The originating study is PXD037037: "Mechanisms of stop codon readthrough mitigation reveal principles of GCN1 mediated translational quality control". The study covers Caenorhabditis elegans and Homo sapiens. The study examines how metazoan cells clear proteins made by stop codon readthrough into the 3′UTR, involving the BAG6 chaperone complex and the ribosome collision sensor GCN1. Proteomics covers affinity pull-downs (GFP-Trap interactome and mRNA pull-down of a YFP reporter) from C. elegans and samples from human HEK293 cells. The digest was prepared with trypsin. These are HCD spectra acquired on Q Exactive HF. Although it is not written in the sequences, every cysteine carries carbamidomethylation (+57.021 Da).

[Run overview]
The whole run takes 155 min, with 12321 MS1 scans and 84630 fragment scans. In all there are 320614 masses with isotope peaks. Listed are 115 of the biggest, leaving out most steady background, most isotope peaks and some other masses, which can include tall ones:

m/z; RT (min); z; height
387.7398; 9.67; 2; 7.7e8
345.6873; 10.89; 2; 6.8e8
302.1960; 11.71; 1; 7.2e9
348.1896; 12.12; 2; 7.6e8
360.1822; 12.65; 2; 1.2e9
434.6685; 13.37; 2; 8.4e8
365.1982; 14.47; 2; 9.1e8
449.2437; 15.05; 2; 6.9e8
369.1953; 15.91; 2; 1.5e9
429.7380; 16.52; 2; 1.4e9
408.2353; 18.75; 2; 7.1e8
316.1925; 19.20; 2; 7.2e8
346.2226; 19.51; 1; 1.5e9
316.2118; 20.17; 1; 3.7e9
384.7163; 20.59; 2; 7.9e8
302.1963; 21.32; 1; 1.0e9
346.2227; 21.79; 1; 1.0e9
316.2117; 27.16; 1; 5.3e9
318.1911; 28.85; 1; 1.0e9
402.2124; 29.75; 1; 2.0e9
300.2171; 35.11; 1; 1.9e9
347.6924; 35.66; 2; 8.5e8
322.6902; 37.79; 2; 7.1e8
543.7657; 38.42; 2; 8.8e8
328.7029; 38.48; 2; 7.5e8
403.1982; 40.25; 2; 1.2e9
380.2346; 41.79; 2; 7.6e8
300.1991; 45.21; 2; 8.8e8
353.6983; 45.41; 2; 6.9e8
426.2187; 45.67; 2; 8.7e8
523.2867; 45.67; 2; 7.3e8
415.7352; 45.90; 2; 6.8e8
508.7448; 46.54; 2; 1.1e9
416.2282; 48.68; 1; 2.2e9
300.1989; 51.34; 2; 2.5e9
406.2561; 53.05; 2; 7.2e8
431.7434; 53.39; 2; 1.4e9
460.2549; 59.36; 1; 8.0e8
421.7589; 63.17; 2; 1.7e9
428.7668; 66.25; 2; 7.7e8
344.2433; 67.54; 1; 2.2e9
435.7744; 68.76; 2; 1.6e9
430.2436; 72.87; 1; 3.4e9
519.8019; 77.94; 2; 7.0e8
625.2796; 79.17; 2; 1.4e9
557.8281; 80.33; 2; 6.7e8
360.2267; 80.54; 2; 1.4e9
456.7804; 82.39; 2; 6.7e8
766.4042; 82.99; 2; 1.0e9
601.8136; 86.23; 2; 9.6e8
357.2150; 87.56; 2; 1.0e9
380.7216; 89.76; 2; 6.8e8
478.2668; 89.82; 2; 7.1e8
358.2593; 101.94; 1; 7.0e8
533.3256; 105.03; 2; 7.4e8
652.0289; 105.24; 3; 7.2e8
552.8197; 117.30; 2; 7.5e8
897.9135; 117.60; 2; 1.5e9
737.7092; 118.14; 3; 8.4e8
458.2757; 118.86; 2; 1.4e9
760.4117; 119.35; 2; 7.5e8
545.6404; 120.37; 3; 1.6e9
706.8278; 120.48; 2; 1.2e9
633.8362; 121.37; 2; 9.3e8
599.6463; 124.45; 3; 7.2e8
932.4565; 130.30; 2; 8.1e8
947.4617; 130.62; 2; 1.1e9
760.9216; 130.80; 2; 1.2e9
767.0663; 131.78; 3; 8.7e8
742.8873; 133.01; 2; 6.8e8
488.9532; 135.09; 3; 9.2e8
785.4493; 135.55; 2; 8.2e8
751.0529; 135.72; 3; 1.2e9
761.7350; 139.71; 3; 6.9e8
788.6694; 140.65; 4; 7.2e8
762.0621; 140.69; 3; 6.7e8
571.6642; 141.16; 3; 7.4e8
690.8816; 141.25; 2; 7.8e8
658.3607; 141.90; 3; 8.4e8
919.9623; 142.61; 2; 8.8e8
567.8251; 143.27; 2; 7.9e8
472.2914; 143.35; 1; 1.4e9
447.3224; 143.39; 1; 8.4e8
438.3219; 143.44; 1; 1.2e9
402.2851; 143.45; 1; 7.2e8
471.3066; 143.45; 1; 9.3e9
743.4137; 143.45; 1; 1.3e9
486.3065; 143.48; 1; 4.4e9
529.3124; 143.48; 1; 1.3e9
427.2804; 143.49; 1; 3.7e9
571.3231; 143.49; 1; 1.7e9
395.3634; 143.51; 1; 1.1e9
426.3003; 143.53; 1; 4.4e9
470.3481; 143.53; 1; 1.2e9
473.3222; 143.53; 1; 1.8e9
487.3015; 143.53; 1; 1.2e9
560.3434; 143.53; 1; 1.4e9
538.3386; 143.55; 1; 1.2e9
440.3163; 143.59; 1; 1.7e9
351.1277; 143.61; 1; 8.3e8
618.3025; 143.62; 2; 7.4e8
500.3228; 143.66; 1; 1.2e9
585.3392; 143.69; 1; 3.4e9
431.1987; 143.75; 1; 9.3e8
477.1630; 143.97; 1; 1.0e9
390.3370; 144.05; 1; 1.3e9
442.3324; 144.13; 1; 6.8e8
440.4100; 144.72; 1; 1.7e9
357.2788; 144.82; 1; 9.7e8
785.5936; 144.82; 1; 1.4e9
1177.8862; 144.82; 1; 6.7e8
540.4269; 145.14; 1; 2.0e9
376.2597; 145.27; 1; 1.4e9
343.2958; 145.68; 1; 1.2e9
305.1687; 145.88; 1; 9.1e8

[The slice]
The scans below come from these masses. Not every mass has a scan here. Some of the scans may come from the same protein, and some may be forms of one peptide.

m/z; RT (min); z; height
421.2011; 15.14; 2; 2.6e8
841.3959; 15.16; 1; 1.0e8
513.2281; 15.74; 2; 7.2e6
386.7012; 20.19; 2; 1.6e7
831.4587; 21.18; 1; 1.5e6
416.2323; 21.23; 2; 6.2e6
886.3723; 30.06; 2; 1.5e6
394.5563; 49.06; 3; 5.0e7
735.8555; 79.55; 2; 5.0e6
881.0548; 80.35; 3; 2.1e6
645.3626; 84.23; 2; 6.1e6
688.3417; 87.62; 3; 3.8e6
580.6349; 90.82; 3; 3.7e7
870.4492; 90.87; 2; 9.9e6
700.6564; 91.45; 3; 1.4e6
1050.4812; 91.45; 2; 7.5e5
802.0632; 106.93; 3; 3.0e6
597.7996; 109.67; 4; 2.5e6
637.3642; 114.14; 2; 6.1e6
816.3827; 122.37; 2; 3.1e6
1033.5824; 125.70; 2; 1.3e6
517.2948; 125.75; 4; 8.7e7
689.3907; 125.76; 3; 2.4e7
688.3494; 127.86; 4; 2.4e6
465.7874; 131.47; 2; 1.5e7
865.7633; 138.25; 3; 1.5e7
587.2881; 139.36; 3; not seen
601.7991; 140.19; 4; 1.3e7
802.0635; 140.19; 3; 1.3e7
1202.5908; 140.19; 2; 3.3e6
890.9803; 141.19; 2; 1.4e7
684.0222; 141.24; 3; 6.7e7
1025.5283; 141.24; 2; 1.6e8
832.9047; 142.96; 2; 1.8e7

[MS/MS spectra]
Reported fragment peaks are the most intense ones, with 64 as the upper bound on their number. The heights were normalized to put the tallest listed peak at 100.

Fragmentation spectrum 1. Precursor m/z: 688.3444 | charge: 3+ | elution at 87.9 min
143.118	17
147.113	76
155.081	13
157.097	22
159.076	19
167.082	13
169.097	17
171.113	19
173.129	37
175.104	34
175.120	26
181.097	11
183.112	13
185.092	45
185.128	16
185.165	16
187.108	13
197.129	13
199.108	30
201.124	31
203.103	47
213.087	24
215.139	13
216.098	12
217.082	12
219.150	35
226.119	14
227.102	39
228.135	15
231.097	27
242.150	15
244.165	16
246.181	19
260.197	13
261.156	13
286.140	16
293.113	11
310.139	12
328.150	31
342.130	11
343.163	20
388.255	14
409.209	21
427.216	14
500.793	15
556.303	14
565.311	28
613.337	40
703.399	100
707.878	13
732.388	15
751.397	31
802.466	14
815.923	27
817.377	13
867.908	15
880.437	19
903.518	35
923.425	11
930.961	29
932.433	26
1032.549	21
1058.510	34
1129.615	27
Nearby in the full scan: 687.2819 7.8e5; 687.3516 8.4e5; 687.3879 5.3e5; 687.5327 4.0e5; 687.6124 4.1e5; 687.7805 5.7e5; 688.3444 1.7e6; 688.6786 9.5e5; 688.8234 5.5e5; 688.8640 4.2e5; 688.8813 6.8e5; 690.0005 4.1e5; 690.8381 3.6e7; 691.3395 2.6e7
Peptide: TTTEESAEVDDRELVAAVK, probability 99%
Fragment ions: y1 147.113, b2-H2O 185.092, b2 203.103, internal VAA 242.150, y5²⁺ 244.165, y2 246.181, b3-H2O 286.140, y4 388.255, y9²⁺ 500.793, y13²⁺ 707.878, y14²⁺ 751.397, y15²⁺ 815.923, y16²⁺ 880.437, y17²⁺ 930.961

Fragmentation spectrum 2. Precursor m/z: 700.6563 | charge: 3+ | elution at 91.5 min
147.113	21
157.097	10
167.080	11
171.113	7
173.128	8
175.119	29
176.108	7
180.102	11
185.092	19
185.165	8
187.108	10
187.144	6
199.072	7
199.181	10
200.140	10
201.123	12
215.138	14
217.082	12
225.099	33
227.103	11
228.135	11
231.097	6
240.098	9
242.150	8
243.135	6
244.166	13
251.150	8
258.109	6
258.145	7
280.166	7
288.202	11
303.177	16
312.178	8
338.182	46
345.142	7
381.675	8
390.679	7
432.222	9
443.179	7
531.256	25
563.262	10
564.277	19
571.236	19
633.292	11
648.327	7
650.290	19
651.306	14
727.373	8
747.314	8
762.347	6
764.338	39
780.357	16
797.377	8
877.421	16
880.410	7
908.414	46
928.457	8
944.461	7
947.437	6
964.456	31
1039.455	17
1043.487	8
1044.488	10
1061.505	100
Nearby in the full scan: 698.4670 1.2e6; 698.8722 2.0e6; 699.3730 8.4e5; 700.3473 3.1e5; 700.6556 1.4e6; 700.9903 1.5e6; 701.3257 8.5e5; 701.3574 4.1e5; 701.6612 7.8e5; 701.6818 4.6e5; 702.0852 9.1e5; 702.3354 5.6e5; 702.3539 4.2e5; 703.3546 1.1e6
Peptide: SHLPESEQMPSLNSMEQR, probability 99%
Fragment ions: internal PS-CO 157.097, internal PS-H2O 167.080, internal SL-CO 173.128, y1 175.119, internal PS 185.092, internal ES-H2O 199.072, internal LN-CO 200.140, internal SL 201.123, internal ES 217.082, b2 225.099, internal PE 227.103, internal LN 228.135, internal EQ-H2O 240.098, internal HL 251.150, internal EQ 258.109, y2 303.177, b3 338.182, internal SEQ 345.142, b7-H2O²⁺ 381.675, b7²⁺ 390.679, y3 432.222, internal PESE 443.179, y9²⁺ 531.256, y4 563.262, b5 564.277, internal PESEQ 571.236, b6-H2O 633.292, y5 650.290, b6 651.306, y6-NH3 747.314, b7-H2O 762.347, y6 764.338, b7 780.357, y7 877.421, b8 908.414, y8-NH3 947.437, y8 964.456, b9 1039.455, y9-H2O 1043.487, y9-NH3 1044.488, y9 1061.505

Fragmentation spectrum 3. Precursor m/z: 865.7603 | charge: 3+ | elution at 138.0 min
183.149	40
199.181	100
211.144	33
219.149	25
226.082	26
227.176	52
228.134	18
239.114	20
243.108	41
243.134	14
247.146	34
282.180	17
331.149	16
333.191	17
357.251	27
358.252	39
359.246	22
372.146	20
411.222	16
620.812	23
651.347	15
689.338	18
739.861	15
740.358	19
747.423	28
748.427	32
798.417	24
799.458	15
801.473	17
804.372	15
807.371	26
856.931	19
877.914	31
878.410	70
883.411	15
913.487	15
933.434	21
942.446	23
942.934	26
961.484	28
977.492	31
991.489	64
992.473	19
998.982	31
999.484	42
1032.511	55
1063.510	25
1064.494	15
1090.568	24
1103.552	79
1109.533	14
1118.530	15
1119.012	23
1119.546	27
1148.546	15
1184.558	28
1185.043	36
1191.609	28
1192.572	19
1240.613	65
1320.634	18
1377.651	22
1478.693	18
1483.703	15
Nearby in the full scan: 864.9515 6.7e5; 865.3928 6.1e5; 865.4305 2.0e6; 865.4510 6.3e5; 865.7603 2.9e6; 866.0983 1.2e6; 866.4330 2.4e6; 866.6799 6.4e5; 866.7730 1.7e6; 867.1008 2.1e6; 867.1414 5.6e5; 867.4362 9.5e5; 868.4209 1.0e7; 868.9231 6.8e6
Peptide: LLN[Deamidated]QELEFETHHAAYFYEAIR, probability 60%; LLNQ[Deamidated]ELEFETHHAAYFYEAIR, probability 20%; LLNQELEFETHHAAYFYEAIR via the M+1 peak, probability 15%
Fragment ions (first sequence): a2 199.181, b2 227.176, internal TH 239.114, internal EL 243.134, y3 359.246, y10²⁺ 620.812, y5 651.347, y11²⁺ 689.338, y12²⁺ 739.861, y12²⁺ M+1 740.358, y6 798.417, y13²⁺ 804.372, y14²⁺ 877.914, y15-H2O²⁺ 933.434, y15²⁺ 942.446, y7 961.484, y16²⁺ 998.982, y16²⁺ M+1 999.484, y8 1032.511, y17²⁺ 1063.510, y9 1103.552, y18-H2O²⁺ 1118.530, b18²⁺ 1119.012, y19²⁺ 1185.043, y10 1240.613, y11 1377.651, y12 1478.693

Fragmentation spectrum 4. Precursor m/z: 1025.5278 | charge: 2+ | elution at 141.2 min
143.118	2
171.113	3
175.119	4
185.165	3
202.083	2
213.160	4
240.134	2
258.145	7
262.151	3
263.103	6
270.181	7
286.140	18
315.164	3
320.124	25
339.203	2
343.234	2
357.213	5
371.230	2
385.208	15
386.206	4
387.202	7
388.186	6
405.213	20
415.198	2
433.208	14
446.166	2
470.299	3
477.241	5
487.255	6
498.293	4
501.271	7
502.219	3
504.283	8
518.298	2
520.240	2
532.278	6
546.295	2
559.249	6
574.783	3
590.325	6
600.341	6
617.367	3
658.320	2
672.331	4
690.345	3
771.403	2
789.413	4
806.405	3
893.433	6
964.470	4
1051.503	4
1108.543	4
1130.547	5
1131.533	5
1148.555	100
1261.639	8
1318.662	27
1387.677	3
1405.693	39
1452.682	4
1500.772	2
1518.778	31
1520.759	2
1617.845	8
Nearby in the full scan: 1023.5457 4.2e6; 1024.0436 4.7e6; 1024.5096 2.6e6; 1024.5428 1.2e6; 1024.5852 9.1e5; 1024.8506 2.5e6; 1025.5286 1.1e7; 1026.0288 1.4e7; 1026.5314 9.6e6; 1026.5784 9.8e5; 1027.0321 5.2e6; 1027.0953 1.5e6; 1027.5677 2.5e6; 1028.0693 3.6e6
Peptide: FDGLVLSGLPSASSELSQSR, probability 99%
Fragment ions: internal GL-CO 143.118, internal GL 171.113, y1 175.119, internal LV-CO 185.165, internal LV 213.160, internal LSG-H2O 240.134, internal LSG 258.145, y2 262.151, b2 263.103, internal GLV 270.181, internal DGL 286.140, b3 320.124, internal VLSG 357.213, internal LSGL 371.230, internal DGLV 385.208, a4 405.213, b4-H2O 415.198, b4 433.208, y4 477.241, a5 504.283, b5 532.278, y11²⁺ 574.783, y5 590.325, b8-H2O 771.403, b8 789.413, y7 806.405, y8 893.433, y9 964.470, y10 1051.503, y11-H2O 1130.547, y11-NH3 1131.533, y11 1148.555, y12 1261.639, y13 1318.662, y14-H2O 1387.677, y14 1405.693, y15-H2O 1500.772, y15 1518.778, y16 1617.845

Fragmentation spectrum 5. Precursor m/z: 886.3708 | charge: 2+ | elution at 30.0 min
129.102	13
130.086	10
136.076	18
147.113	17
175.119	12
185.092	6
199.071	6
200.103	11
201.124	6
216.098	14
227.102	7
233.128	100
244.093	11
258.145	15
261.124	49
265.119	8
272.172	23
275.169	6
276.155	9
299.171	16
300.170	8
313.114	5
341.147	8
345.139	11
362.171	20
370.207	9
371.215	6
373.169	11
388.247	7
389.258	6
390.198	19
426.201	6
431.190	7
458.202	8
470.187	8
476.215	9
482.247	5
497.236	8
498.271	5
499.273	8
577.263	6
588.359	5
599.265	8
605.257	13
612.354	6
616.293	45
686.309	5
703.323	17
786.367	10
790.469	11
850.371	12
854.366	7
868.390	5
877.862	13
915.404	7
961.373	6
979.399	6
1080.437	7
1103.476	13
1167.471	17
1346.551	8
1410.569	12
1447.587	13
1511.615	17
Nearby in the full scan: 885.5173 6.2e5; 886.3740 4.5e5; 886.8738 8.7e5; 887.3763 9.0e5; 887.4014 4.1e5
Peptide: PYTNESTEM[Oxidation]SPENEK, probability 99%
Fragment ions: y1-H2O 129.102, y1-NH3 130.086, immonium Y 136.076, y1 147.113, internal SP 185.092, internal TN 216.098, internal PE 227.102, a2 233.128, internal NE 244.093, y2-H2O 258.145, b2 261.124, internal YT 265.119, y2 276.155, internal PEN 341.147, internal TNE 345.139, b3 362.171, y3-NH3 373.169, y3 390.198, b4-H2O 458.202, internal PENE 470.187, b4 476.215, a5 577.263, y5-NH3 599.265, b5 605.257, y5 616.293, y6 703.323, y7-CH4SO 786.367, y7 850.371, parent-CH4SO²⁺ 854.366, parent-NH3²⁺ 877.862, y8-CH4SO 915.404, y8 979.399, y9 1080.437, y10 1167.471, y12 1410.569, y13 1511.615

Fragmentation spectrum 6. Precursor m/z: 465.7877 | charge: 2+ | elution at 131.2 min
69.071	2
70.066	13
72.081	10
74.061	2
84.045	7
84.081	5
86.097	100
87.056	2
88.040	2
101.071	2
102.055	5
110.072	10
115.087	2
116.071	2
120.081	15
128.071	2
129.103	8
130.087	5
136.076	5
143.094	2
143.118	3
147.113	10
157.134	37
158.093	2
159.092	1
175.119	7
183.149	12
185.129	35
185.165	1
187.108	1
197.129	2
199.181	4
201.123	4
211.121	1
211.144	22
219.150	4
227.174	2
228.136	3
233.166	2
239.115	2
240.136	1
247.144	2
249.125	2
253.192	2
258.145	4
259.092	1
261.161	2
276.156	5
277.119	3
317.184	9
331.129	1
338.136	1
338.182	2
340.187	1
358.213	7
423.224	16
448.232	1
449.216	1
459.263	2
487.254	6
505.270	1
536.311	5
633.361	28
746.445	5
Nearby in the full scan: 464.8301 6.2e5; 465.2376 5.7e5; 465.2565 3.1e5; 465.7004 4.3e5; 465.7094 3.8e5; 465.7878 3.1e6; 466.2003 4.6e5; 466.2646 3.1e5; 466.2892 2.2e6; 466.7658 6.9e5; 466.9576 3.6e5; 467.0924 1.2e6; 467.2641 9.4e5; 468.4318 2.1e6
Peptide: ALIPLFEK, probability 99%
Fragment ions: immonium P 70.066, immonium E-H2O 84.045, immonium K-NH3 84.081, immonium L/I 86.097, immonium E 102.055, immonium F 120.081, y1-H2O 129.103, y1-NH3 130.087, y1 147.113, a2 157.134, internal IP-CO 183.149, b2 185.129, internal LI-CO 199.181, internal IP 211.144, internal LI 227.174, internal LF-CO 233.166, internal FE-CO 249.125, y2-H2O 258.145, internal LF 261.161, y2 276.156, internal FE 277.119, y5²⁺ 317.184, internal PLF 358.213, y3 423.224, internal PLFE 487.254, y4 536.311, y5 633.361, y6 746.445

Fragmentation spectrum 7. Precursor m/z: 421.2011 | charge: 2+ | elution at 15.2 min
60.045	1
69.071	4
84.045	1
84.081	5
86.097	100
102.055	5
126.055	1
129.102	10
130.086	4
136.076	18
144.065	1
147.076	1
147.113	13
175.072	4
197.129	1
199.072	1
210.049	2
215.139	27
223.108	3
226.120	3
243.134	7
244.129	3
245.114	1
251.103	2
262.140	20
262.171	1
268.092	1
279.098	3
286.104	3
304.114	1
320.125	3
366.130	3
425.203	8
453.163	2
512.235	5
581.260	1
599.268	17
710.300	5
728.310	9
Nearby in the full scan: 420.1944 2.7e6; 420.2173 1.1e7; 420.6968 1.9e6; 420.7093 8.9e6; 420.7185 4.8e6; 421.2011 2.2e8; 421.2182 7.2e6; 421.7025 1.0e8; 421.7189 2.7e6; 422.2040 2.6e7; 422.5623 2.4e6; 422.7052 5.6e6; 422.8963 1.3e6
Peptide: IESSYDK, probability 99%
Fragment ions: immonium S 60.045, immonium E-H2O 84.045, immonium K-NH3 84.081, immonium L/I 86.097, immonium E 102.055, y1-H2O 129.102, y1-NH3 130.086, immonium Y 136.076, internal SS-CO 147.076, y1 147.113, internal SS 175.072, a2 215.139, internal SY-CO 223.108, b2 243.134, y2-H2O 244.129, y2-NH3 245.114, internal SY 251.103, y2 262.140, internal YD 279.098, internal ESS-H2O 286.104, internal ESS 304.114, internal SYD 366.130, y3 425.203, internal SSYD 453.163, y4 512.235, y5-H2O 581.260, y5 599.268, y6-H2O 710.300, y6 728.310

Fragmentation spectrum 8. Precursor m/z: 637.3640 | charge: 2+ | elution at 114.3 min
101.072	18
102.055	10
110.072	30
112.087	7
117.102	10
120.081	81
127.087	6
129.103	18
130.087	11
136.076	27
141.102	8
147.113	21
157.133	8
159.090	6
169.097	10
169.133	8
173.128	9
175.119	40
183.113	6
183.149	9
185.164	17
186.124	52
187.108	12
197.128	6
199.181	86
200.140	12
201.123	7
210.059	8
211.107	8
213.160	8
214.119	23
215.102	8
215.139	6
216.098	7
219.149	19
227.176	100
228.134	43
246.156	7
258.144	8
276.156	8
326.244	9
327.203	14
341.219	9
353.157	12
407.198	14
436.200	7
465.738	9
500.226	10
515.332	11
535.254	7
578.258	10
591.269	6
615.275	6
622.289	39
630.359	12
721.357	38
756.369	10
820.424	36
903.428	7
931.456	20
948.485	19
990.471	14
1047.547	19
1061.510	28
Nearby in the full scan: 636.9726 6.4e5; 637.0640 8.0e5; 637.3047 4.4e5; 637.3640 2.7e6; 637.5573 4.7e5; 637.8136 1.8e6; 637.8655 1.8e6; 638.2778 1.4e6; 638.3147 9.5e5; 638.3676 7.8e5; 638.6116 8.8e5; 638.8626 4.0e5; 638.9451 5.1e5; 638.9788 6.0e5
Peptide: LLVQVVSQMEK, probability 99%
Fragment ions: immonium Q 101.072, immonium E 102.055, y1-H2O 129.103, y1-NH3 130.087, y1 147.113, a2 199.181, b2 227.176, y2-H2O 258.144, y2 276.156, b3 326.244, internal VQV 327.203, internal LVQ 341.219, y3 407.198, y8-H2O²⁺ 465.738, y4 535.254, y5 622.289, y6 721.357, y7 820.424, y8-NH3 931.456, y8 948.485, y9 1047.547

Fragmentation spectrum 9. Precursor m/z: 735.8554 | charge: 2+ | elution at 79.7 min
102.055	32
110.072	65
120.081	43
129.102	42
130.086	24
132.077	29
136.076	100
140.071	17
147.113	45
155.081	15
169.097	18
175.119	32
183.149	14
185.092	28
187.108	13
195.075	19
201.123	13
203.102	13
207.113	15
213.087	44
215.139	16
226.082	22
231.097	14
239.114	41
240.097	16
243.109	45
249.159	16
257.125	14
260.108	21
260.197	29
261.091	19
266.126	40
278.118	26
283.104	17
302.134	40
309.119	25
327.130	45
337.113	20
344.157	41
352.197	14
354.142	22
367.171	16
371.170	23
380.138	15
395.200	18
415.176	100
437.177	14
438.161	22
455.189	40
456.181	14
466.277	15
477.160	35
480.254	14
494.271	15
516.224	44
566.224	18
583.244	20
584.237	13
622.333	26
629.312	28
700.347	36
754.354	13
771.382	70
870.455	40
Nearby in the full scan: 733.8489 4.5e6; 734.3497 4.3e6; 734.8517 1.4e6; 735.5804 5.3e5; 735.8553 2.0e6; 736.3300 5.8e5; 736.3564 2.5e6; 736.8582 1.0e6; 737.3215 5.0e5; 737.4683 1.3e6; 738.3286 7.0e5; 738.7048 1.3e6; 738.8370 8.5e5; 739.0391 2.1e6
Peptide: ETNQQVAALTHQM, probability 99%
Fragment ions: a1 102.055, immonium H 110.072, a2 203.102, b2-H2O 213.087, b2 231.097, y2-H2O 260.108, y2-NH3 261.091, y2 278.118, b3-H2O 327.130, internal TNQ 344.157, internal LTH 352.197, internal THQ 367.171, internal NQQ 371.170, y3 415.176, b4-H2O 455.189, internal LTHQ 480.254, y4 516.224, b5-H2O 583.244, b5-NH3 584.237, y5 629.312, y6 700.347, y7-NH3 754.354, y7 771.382, y8 870.455

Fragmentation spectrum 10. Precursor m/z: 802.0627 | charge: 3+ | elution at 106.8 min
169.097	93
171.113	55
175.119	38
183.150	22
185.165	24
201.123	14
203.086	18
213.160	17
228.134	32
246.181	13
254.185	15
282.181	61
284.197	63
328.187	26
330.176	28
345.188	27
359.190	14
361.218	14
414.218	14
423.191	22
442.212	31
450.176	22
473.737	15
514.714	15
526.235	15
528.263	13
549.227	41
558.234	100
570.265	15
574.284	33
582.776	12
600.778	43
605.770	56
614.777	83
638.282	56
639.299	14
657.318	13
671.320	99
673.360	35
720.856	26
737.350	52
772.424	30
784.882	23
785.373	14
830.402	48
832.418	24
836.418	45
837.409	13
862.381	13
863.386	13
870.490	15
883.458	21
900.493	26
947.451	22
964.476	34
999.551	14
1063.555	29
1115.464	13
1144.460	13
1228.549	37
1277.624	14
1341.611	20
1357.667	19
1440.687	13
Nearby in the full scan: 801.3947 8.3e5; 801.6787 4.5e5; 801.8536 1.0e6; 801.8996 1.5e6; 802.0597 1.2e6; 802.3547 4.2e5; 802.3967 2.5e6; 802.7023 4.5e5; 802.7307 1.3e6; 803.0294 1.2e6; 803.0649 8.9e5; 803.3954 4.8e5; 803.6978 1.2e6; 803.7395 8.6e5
Peptide: MM[Oxidation]HTRPEESLLVQVVSQM[Oxidation]EK, probability 65%; M[Oxidation]MHTRPEESLLVQVVSQM[Oxidation]EK, probability 25%
These differ only in where the modification sits.
Fragment ions (first sequence): internal LV-CO 185.165, internal SL 201.123, internal LV 213.160, internal VQ 228.134, y3-CH4SO 359.190, y3 423.191, y8-H2O²⁺ 473.737, b8²⁺ 514.714, b9-H2O²⁺ 549.227, b9²⁺ 558.234, y5-CH4SO 574.284, b10-H2O²⁺ 605.770, b10²⁺ 614.777, y5 638.282, b11²⁺ 671.320, b12²⁺ 720.856, y6 737.350, y7-CH4SO 772.424, b13²⁺ 784.882, y7 836.418, y8-NH3 947.451, y8 964.476, y9-CH4SO 999.551, y9 1063.555, b9 1115.464, b10 1228.549, b11-CH4SO 1277.624, b12 1440.687

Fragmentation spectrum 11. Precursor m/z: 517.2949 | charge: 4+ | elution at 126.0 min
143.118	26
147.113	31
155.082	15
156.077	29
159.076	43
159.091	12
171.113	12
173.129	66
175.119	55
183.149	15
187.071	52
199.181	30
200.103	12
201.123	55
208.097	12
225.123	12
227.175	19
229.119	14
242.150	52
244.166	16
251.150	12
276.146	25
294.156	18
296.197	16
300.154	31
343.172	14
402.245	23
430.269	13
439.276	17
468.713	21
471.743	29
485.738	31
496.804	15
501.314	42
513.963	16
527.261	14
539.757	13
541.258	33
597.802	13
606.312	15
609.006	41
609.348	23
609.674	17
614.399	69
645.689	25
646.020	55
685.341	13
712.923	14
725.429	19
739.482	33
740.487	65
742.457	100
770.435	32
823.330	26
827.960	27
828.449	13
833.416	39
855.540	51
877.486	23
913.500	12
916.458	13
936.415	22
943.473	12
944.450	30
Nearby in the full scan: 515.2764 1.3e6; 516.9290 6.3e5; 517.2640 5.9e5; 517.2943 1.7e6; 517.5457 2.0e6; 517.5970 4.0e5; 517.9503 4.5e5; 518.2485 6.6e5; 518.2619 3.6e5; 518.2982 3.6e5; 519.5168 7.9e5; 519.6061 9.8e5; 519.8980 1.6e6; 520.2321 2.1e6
Peptide: IQAVDDRYIHLQLVNIR, probability 99%
Fragment ions: y1 175.119, b2-NH3 225.123, b2 242.150, y3 402.245, y8²⁺ 496.804, y4 501.314, y12³⁺ 513.963, b10-NH3²⁺ 597.802, b10²⁺ 606.312, y15³⁺ 609.006, y5 614.399, y11²⁺ 712.923, y6-NH3 725.429, y6 742.457, y12²⁺ 770.435, y13²⁺ 827.960, y7 855.540, y14²⁺ 877.486, b8-NH3 944.450

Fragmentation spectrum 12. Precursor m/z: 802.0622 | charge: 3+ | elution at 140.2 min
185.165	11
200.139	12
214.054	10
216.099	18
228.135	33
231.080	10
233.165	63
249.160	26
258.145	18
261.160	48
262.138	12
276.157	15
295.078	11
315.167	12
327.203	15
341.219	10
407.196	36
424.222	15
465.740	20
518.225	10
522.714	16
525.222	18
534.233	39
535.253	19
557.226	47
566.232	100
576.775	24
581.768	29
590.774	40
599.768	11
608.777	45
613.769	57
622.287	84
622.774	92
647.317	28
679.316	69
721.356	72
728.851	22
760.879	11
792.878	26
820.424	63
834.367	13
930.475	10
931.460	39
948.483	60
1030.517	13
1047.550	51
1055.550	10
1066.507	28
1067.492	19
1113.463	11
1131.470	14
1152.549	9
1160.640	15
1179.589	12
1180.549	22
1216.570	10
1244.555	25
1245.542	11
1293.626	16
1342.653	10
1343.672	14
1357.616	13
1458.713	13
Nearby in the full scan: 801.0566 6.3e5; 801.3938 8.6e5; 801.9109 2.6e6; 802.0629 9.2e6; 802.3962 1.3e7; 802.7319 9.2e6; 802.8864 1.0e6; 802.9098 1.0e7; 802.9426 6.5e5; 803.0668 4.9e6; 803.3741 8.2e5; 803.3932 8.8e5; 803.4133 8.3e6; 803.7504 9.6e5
Against scan 8, this peptide measures about 1130.45 Da heavier. Shared peaks include that scan's y2, y3, y4, y5, y6, y7, y8 and y9. Shifted by that mass: that scan's b2 to 1357.616 (b11 here).
Peptide: M[Oxidation]M[Oxidation]HTRPEESLLVQVVSQMEK, probability 99%
Fragment ions: internal VQ-CO 200.139, internal SQ 216.099, internal VQ 228.135, b2-CH4SO 231.080, y2-H2O 258.145, y2 276.157, b2 295.078, internal VSQ 315.167, internal VQV 327.203, internal LVQ 341.219, y3 407.196, y8-H2O²⁺ 465.740, y4-NH3 518.225, b8²⁺ 522.714, y4 535.253, b9-H2O²⁺ 557.226, b9²⁺ 566.232, b10-H2O²⁺ 613.769, y5 622.287, b10²⁺ 622.774, b11²⁺ 679.316, y6 721.356, b12²⁺ 728.851, b13²⁺ 792.878, y7 820.424, y8-H2O 930.475, y8-NH3 931.460, y8 948.483, y9-NH3 1030.517, y9 1047.550, y18²⁺ 1055.550, y10 1160.640, b10-CH4SO 1180.549, b11-CH4SO 1293.626, b11 1357.616

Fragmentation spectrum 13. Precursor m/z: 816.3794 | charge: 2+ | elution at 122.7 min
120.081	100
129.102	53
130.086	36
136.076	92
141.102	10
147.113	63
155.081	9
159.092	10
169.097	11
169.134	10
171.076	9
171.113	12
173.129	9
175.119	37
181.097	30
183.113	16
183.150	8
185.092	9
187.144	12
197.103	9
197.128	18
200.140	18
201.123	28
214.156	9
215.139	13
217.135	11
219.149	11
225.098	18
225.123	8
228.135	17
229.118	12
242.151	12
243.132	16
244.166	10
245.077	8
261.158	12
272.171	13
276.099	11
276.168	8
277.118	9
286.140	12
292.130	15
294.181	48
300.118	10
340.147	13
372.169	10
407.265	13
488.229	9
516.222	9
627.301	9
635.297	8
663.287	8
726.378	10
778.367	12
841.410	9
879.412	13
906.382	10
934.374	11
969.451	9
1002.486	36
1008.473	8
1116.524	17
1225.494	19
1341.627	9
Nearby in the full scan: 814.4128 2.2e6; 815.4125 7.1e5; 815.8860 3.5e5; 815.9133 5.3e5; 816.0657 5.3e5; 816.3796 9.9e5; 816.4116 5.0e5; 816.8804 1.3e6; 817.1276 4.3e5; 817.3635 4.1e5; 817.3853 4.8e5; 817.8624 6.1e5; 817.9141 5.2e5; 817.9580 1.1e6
Peptide: YQSHFQDFGDIFK, probability 99%
Fragment ions: immonium F 120.081, y1-H2O 129.102, y1-NH3 130.086, immonium Y 136.076, y1 147.113, internal SH-CO 197.103, internal DI-CO 201.123, internal SH 225.098, internal DI 229.118, internal IF 261.158, y2-H2O 276.168, internal GDI 286.140, b2 292.130, y2 294.181, internal SHF 372.169, y3 407.265, a4 488.229, b4 516.222, y10²⁺ 627.301, a5 635.297, b5 663.287, y6 726.378, y7 841.410, b7 906.382, y9 1116.524, b10 1225.494

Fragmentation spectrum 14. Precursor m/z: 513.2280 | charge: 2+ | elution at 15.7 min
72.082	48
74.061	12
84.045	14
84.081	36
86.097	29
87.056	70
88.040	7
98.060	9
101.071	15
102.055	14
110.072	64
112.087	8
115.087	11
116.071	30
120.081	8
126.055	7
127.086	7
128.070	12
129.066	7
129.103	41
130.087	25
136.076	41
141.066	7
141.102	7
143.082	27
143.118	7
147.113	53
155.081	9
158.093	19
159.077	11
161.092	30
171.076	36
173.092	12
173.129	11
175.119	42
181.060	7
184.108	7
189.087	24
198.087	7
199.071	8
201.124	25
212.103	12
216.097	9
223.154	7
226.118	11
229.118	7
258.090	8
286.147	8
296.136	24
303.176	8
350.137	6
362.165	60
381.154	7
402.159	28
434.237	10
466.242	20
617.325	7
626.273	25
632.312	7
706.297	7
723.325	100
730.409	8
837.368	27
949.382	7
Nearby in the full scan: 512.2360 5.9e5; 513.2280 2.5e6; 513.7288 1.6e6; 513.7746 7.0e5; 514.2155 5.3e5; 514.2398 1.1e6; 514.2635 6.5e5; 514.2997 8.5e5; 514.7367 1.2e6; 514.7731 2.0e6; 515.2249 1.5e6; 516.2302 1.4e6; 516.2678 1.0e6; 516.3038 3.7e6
Peptide: STNPCYQR, probability 99%
Fragment ions: immonium T 74.061, immonium Q-NH3 84.045, immonium N 87.056, immonium Q 101.071, immonium R-NH3 112.087, immonium Y 136.076, y1-NH3 158.093, a2 161.092, b2-H2O 171.076, y1 175.119, b2 189.087, y2 303.176, y5²⁺ 362.165, y3 466.242, y4 626.273, y5-NH3 706.297, y5 723.325, y6 837.368

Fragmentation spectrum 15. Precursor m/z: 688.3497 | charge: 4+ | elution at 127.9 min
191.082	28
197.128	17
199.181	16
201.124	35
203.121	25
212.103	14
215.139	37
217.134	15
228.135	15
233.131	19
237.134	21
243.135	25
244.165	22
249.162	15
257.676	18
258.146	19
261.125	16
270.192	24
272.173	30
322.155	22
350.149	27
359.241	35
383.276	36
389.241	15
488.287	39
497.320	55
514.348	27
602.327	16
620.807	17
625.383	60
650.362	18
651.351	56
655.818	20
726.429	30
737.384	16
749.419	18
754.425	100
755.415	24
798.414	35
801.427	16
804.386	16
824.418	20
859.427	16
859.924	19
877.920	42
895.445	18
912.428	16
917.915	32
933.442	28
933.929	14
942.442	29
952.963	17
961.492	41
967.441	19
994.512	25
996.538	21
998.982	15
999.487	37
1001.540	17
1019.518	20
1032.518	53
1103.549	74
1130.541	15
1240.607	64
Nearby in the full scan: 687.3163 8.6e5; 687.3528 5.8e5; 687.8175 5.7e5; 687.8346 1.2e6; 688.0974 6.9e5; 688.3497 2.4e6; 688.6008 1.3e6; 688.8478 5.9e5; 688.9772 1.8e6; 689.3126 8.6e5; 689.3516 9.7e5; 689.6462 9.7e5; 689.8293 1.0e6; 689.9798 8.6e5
Peptide: RLLNQELEFETHHAAYFYEAIR, probability 99%
Fragment ions: internal EL-CO 215.139, internal LN 228.135, internal EL 243.135, b4²⁺ 249.162, b2 270.192, y3 359.241, b3 383.276, y4 488.287, b4 497.320, y10²⁺ 620.807, b5 625.383, y5 651.351, a6 726.429, b6-NH3 737.384, b6 754.425, y6 798.414, y13²⁺ 804.386, b13²⁺ 824.418, b21³⁺ 859.427, b14²⁺ 859.924, y14²⁺ 877.920, b15²⁺ 895.445, y15-H2O²⁺ 933.442, y15-NH3²⁺ 933.929, y15²⁺ 942.442, y7 961.492, b8 996.538, y16²⁺ 998.982, y8 1032.518, y9 1103.549, y10 1240.607

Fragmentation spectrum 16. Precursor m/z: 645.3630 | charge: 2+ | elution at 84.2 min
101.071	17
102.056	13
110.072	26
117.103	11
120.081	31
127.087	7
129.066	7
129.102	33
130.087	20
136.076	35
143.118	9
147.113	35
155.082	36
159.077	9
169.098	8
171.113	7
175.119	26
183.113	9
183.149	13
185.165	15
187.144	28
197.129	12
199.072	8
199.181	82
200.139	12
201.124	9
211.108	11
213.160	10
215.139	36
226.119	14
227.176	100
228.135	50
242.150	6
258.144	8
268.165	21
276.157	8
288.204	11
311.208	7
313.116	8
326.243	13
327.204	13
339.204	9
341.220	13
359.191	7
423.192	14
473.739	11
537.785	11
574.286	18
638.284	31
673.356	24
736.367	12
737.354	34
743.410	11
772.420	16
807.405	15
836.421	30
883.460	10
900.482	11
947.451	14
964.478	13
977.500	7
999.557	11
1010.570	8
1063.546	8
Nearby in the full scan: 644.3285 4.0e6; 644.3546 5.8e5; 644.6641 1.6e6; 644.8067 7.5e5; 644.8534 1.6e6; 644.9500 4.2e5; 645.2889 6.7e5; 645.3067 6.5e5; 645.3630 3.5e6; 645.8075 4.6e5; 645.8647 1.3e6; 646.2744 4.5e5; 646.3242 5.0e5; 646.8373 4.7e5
Against scan 8, this peptide measures about 16.00 Da heavier. Recurring here: scan 8's b2, b3, y1 and y2. Moved by the same mass: scan 8's y3 to 423.192, y5 to 638.284, y6 to 737.354, y7 to 836.421, y8 to 964.478.
Peptide: LLVQVVSQM[Oxidation]EK, probability 99%
Fragment ions: immonium Q 101.071, immonium E 102.056, y1-H2O 129.102, y1-NH3 130.087, y1 147.113, a2 199.181, b2 227.176, y2-H2O 258.144, y2 276.157, b3 326.243, internal VQV 327.204, internal LVQ 341.220, y3-CH4SO 359.191, y3 423.192, y8-H2O²⁺ 473.739, y5-CH4SO 574.286, y5 638.284, y6-CH4SO 673.356, y6 737.354, y7-CH4SO 772.420, y7 836.421, y8-CH4SO 900.482, y8-NH3 947.451, y8 964.478, y9 1063.546

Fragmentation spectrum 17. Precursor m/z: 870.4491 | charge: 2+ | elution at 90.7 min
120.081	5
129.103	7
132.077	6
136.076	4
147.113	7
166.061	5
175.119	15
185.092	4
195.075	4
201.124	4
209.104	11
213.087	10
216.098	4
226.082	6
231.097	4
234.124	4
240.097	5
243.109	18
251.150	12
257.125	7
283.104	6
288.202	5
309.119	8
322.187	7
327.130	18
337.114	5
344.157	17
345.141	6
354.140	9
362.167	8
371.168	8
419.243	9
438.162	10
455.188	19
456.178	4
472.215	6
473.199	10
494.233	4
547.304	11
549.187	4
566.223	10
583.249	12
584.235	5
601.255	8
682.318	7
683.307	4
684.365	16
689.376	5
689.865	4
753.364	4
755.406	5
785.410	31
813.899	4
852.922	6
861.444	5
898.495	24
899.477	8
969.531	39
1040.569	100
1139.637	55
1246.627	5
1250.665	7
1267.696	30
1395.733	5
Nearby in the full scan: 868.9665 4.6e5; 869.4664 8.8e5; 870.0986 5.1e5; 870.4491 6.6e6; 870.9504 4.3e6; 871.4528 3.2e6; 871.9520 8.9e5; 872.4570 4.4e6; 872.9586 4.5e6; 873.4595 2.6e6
Compared with scan 9, this peptide measures about 269.19 Da heavier. Shared peaks include that scan's b2. Moved by the same mass: scan 9's y2 to 547.304 (y4 here), y3 to 684.365 (y5 here), y4 to 785.410 (y6 here), y5 to 898.495 (y7 here), y6 to 969.531 (y8 here).
Peptide: ETNQQVAALTHQMIR, probability 99%
Fragment ions: y1 175.119, b2-H2O 213.087, internal TN 216.098, b2 231.097, internal NQ 243.109, internal QQ 257.125, y2 288.202, b3-H2O 327.130, internal TNQ 344.157, b3 345.141, internal NQQ 371.168, y3 419.243, b4-H2O 455.188, b4-NH3 456.178, internal TNQQ 472.215, b4 473.199, y4 547.304, b5-H2O 583.249, b5-NH3 584.235, b5 601.255, b6-H2O 682.318, b6-NH3 683.307, y5 684.365, y12-H2O²⁺ 689.376, y12-NH3²⁺ 689.865, y13²⁺ 755.406, y6 785.410, parent-H2O²⁺ 861.444, y7 898.495, y8 969.531, y9 1040.569, y10 1139.637, y11-NH3 1250.665, y11 1267.696

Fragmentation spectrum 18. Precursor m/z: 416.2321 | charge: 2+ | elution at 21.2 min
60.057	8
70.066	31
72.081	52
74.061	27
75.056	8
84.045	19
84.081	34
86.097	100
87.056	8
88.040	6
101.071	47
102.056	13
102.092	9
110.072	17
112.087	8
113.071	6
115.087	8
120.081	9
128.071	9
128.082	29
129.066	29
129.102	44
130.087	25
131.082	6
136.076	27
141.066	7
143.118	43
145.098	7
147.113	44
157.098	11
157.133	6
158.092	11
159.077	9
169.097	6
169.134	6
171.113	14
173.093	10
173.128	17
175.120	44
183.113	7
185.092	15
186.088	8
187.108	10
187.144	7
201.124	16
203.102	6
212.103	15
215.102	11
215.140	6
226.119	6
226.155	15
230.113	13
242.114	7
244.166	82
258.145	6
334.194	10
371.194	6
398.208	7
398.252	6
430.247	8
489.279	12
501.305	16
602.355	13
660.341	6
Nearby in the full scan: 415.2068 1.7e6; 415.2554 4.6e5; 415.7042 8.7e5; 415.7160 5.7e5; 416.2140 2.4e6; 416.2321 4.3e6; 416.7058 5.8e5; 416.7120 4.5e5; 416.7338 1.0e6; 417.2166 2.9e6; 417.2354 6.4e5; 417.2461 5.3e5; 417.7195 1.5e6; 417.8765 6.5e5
Peptide: GATTASVPK, probability 95%
Fragment ions: immonium P 70.066, immonium V 72.081, immonium T 74.061, immonium K-NH3 84.081, a2 101.071, b2 129.066, y1-H2O 129.102, y1-NH3 130.087, y1 147.113, b3-H2O 212.103, y2-H2O 226.155, b3 230.113, y2 244.166, internal ASV 258.145, y5 501.305, y6 602.355

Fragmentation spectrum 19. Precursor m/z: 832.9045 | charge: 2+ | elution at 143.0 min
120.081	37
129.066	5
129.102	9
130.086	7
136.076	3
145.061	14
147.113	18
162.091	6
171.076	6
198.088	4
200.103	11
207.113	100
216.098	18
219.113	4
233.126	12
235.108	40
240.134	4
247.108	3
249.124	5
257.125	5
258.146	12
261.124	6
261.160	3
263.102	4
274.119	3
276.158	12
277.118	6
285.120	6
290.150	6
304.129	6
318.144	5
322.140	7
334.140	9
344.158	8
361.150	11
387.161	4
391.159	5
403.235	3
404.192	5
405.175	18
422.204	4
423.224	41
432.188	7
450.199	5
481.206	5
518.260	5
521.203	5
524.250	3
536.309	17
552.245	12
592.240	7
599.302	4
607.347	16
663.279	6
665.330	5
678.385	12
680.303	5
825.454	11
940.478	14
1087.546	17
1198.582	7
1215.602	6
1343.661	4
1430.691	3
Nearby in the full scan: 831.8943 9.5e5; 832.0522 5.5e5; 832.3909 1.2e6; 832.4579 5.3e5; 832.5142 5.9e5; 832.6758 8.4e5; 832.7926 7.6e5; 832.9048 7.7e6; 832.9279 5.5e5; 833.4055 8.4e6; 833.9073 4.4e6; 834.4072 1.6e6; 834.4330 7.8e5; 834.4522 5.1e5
Peptide: SFSGAQFDFAAIFEK, probability 99%
Fragment ions: immonium F 120.081, internal GA 129.066, y1-H2O 129.102, y1-NH3 130.086, internal SG 145.061, y1 147.113, internal SGA-H2O 198.088, internal AQ 200.103, a2 207.113, internal SGA 216.098, internal FA 219.113, b2 235.108, internal FE-CO 249.124, internal GAQ 257.125, y2-H2O 258.146, internal IF 261.160, internal FD 263.102, y2 276.158, internal FE 277.118, internal FAA 290.150, b3-H2O 304.129, b3 322.140, internal DFA 334.140, internal SGAQ 344.158, b4-H2O 361.150, internal QFD 391.159, internal FAAI 403.235, internal GAQF 404.192, internal DFAA 405.175, a5 422.204, y3 423.224, b5-H2O 432.188, b5 450.199, internal FDFA 481.206, y4 536.309, y10-H2O²⁺ 599.302, y5 607.347, y6 678.385, y7 825.454, y8 940.478, y9 1087.546, y10-NH3 1198.582, y10 1215.602, y12 1343.661, y13 1430.691

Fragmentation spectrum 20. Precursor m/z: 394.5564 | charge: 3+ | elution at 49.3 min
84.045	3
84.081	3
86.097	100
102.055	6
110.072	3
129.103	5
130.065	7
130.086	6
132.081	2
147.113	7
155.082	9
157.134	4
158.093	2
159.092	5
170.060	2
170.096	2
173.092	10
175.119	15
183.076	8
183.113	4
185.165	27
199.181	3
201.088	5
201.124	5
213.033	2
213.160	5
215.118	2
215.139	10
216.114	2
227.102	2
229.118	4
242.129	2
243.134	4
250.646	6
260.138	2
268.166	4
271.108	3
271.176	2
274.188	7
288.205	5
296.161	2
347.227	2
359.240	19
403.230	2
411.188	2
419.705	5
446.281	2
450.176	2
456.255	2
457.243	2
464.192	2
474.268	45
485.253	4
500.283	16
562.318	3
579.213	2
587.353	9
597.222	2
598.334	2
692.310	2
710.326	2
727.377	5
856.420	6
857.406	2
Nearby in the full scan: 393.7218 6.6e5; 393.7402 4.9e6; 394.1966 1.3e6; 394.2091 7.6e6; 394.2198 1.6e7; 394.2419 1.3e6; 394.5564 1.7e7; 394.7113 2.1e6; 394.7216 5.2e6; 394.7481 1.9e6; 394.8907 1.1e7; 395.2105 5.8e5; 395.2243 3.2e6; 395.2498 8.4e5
Peptide: LVLEENHSIK, probability 99%
Fragment ions: immonium E-H2O 84.045, immonium K-NH3 84.081, immonium L/I 86.097, immonium E 102.055, immonium H 110.072, y1-H2O 129.103, y1-NH3 130.086, y1 147.113, a2 185.165, b2 213.160, y3 347.227, y7-H2O²⁺ 419.705, y8²⁺ 485.253, y5 598.334, y6 727.377, y7 856.420

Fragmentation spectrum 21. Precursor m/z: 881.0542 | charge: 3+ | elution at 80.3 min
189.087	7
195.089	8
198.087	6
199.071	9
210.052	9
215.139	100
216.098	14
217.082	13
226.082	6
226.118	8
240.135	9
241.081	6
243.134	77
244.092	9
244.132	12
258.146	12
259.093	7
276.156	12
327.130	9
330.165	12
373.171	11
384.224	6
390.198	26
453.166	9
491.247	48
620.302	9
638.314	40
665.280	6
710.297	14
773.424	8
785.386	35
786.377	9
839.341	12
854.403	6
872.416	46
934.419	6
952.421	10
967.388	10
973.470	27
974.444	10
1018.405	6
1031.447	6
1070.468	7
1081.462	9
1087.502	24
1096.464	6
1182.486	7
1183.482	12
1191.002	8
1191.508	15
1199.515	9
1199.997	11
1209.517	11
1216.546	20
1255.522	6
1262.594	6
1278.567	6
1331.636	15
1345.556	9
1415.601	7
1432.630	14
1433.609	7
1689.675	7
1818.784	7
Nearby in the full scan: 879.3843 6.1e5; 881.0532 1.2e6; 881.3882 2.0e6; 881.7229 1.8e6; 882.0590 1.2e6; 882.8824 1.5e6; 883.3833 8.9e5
Peptide: IESSYDKEEQSEENTSFFTNEK, probability 99%
Fragment ions: internal TS 189.087, internal QS-H2O 198.087, internal ES-H2O 199.071, a2 215.139, internal QS 216.098, internal ES 217.082, internal EN-H2O 226.082, internal EE-H2O 241.081, b2 243.134, internal EN 244.092, y2-H2O 258.146, internal EE 259.093, y2 276.156, b3 330.165, y3-NH3 373.171, y3 390.198, y4 491.247, y5-H2O 620.302, y5 638.314, y6 785.386, y7-H2O 854.403, y7 872.416, b8-H2O 934.419, b8 952.421, y8 973.470, y17²⁺ 1031.447, y9-NH3 1070.468, b9 1081.462, y9 1087.502, b20²⁺ 1183.482, y20-H2O²⁺ 1191.002, b10-H2O 1191.508, y10-NH3 1199.515, y20²⁺ 1199.997, b10 1209.517, y10 1216.546, y21-H2O²⁺ 1255.522, b11-H2O 1278.567, y12-NH3 1415.601, y12 1432.630, y15 1818.784

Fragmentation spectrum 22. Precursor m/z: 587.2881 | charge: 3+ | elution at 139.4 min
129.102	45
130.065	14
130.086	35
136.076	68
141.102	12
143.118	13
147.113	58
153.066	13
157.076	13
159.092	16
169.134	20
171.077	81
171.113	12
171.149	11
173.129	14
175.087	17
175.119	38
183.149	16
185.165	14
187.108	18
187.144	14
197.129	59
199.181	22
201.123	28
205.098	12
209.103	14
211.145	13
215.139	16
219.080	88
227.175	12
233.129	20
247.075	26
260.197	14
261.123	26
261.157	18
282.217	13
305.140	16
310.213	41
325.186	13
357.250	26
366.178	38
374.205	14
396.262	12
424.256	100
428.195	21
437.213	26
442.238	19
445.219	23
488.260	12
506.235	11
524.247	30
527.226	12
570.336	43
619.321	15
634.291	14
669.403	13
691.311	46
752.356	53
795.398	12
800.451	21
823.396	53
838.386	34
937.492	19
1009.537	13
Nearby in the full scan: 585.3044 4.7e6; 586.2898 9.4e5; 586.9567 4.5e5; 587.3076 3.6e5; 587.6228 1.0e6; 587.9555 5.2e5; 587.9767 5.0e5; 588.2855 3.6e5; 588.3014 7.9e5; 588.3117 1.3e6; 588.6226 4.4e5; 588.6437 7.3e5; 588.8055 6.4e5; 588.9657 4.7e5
Peptide: DLHASLDAVFGGNW[Oxidation]NK, probability 70%
Fragment ions: y1-H2O 129.102, y1-NH3 130.086, y1 147.113, immonium W 159.092, a2 201.123, y2 261.157, b3 366.178, b4 437.213, y3-H2O 445.219, b5-H2O 506.235, b5 524.247, b6-H2O 619.321, y5 634.291, y6 691.311, b7 752.356, a8 795.398, b8 823.396, y7 838.386

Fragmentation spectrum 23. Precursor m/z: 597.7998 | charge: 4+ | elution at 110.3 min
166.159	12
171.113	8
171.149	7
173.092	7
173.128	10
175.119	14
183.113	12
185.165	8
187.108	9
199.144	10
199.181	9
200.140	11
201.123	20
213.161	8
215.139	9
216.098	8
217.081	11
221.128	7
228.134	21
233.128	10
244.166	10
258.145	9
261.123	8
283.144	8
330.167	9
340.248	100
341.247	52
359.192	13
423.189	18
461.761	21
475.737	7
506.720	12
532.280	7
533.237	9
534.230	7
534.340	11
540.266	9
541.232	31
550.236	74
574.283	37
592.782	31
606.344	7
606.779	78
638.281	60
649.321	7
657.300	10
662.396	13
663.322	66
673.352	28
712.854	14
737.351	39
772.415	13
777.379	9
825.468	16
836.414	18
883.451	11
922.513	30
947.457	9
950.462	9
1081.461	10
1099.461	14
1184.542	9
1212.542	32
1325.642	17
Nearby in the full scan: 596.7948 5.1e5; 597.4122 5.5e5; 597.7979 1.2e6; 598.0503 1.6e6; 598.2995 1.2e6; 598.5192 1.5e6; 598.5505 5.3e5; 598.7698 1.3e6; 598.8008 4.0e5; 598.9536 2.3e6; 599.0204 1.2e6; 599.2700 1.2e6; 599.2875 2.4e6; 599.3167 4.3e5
Against scan 16, this peptide measures about 1098.46 Da heavier. The peaks in common include that scan's y3, y5, y6 and y7. Shifted by that mass: scan 16's b2 to 1325.642 (b11 here).
Peptide: MMHTRPEESLLVQVVSQM[Oxidation]EK, probability 99%
Fragment ions: internal VV-CO 171.149, internal SL-CO 173.128, internal SL-H2O 183.113, internal LV-CO 185.165, internal VS 187.108, internal VV 199.144, internal VQ-CO 200.140, internal SL 201.123, internal LV 213.161, internal SQ 216.098, internal ES 217.081, internal VQ 228.134, y2-H2O 258.145, internal ESL 330.167, y3-CH4SO 359.192, y3 423.189, b8²⁺ 506.720, y9²⁺ 532.280, y4-H2O 533.237, y4-NH3 534.230, b9-H2O²⁺ 541.232, b9²⁺ 550.236, y5-CH4SO 574.283, b10²⁺ 606.779, y5 638.281, b5 657.300, b11²⁺ 663.322, y6-CH4SO 673.352, b12²⁺ 712.854, y6 737.351, y7-CH4SO 772.415, y7 836.414, y8-NH3 947.457, b9-H2O 1081.461, b9 1099.461, b10 1212.542, b11 1325.642

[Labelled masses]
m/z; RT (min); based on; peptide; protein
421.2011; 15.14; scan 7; IESSYDK; vit-2 (or a close relative)
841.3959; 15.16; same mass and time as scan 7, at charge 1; IESSYDK; vit-2 (or a close relative)
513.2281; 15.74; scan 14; STNPCYQR; vit-2 (or a close relative)
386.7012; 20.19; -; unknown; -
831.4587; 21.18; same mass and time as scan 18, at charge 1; GATTASVPK; US6 (Q9GYP5)
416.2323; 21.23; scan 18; GATTASVPK; US6 (Q9GYP5)
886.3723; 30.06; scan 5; PYTNESTEM[Oxidation]SPENEK; US6 (Q9GYP5)
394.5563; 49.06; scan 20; LVLEENHSIK; vit-2 (or a close relative)
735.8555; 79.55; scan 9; ETNQQVAALTHQM; vit-2 (or a close relative)
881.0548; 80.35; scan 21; IESSYDKEEQSEENTSFFTNEK; vit-2 (or a close relative)
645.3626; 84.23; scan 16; LLVQVVSQM[Oxidation]EK; vit-2 (or a close relative)
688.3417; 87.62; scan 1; TTTEESAEVDDRELVAAVK; scc-3
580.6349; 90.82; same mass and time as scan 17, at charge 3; ETNQQVAALTHQMIR; vit-2 (or a close relative)
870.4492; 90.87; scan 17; ETNQQVAALTHQMIR; vit-2 (or a close relative)
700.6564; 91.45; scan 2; SHLPESEQMPSLNSMEQR; vit-2
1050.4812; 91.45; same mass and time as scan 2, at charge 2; SHLPESEQMPSLNSMEQR; vit-2
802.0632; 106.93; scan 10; MM[Oxidation]HTRPEESLLVQVVSQM[Oxidation]EK (site uncertain); vit-2 (or a close relative)
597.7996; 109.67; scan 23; MMHTRPEESLLVQVVSQM[Oxidation]EK; vit-2 (or a close relative)
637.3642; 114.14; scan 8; LLVQVVSQMEK; vit-2 (or a close relative)
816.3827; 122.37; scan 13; YQSHFQDFGDIFK; scc-3
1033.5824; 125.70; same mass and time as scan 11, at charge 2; IQAVDDRYIHLQLVNIR; vit-2
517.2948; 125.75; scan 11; IQAVDDRYIHLQLVNIR; vit-2
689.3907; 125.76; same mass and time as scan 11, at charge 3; IQAVDDRYIHLQLVNIR; vit-2
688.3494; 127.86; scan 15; RLLNQELEFETHHAAYFYEAIR; vit-2
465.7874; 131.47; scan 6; ALIPLFEK; scc-3
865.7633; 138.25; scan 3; LLN[Deamidated]QELEFETHHAAYFYEAIR (modification uncertain); vit-2
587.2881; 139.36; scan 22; DLHASLDAVFGGNW[Oxidation]NK (uncertain); vit-2 (or a close relative), if the peptide is right
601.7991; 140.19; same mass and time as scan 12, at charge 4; M[Oxidation]M[Oxidation]HTRPEESLLVQVVSQMEK; vit-2 (or a close relative)
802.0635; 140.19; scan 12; M[Oxidation]M[Oxidation]HTRPEESLLVQVVSQMEK; vit-2 (or a close relative)
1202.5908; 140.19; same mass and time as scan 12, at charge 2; M[Oxidation]M[Oxidation]HTRPEESLLVQVVSQMEK; vit-2 (or a close relative)
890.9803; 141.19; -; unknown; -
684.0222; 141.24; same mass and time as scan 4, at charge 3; FDGLVLSGLPSASSELSQSR; vit-2
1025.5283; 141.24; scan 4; FDGLVLSGLPSASSELSQSR; vit-2
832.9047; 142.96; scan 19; SFSGAQFDFAAIFEK; vit-2 (or a close relative)

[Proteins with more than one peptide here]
- Scans 1, 6 and 13: 3 peptides of Cohesin subunit scc-3 (scc-3, Q19555). These scans cover residues 99-117, 377-384 and 895-907 of its 1096 residues.
- Scans 2, 3, 4, 7, 8, 9, 10, 11, 12, 14, 15, 16, 17, 19, 20, 21 and 23: 14 peptides of Vitellogenin-2 (vit-2, P05690). These scans cover residues 34-53, 60-76, 80-97, 158-179, 277-286, 584-618, 623-630, 665-679 and 811-832 of its 1613 residues. 9 of the peptides could also come from a close relative. Scan 22 may belong here too.
- Scans 5 and 18: 2 peptides of US6 (CELE_F46C8.3, Q9GYP5). These scans cover residues 148-162 and 174-182 of its 201 residues.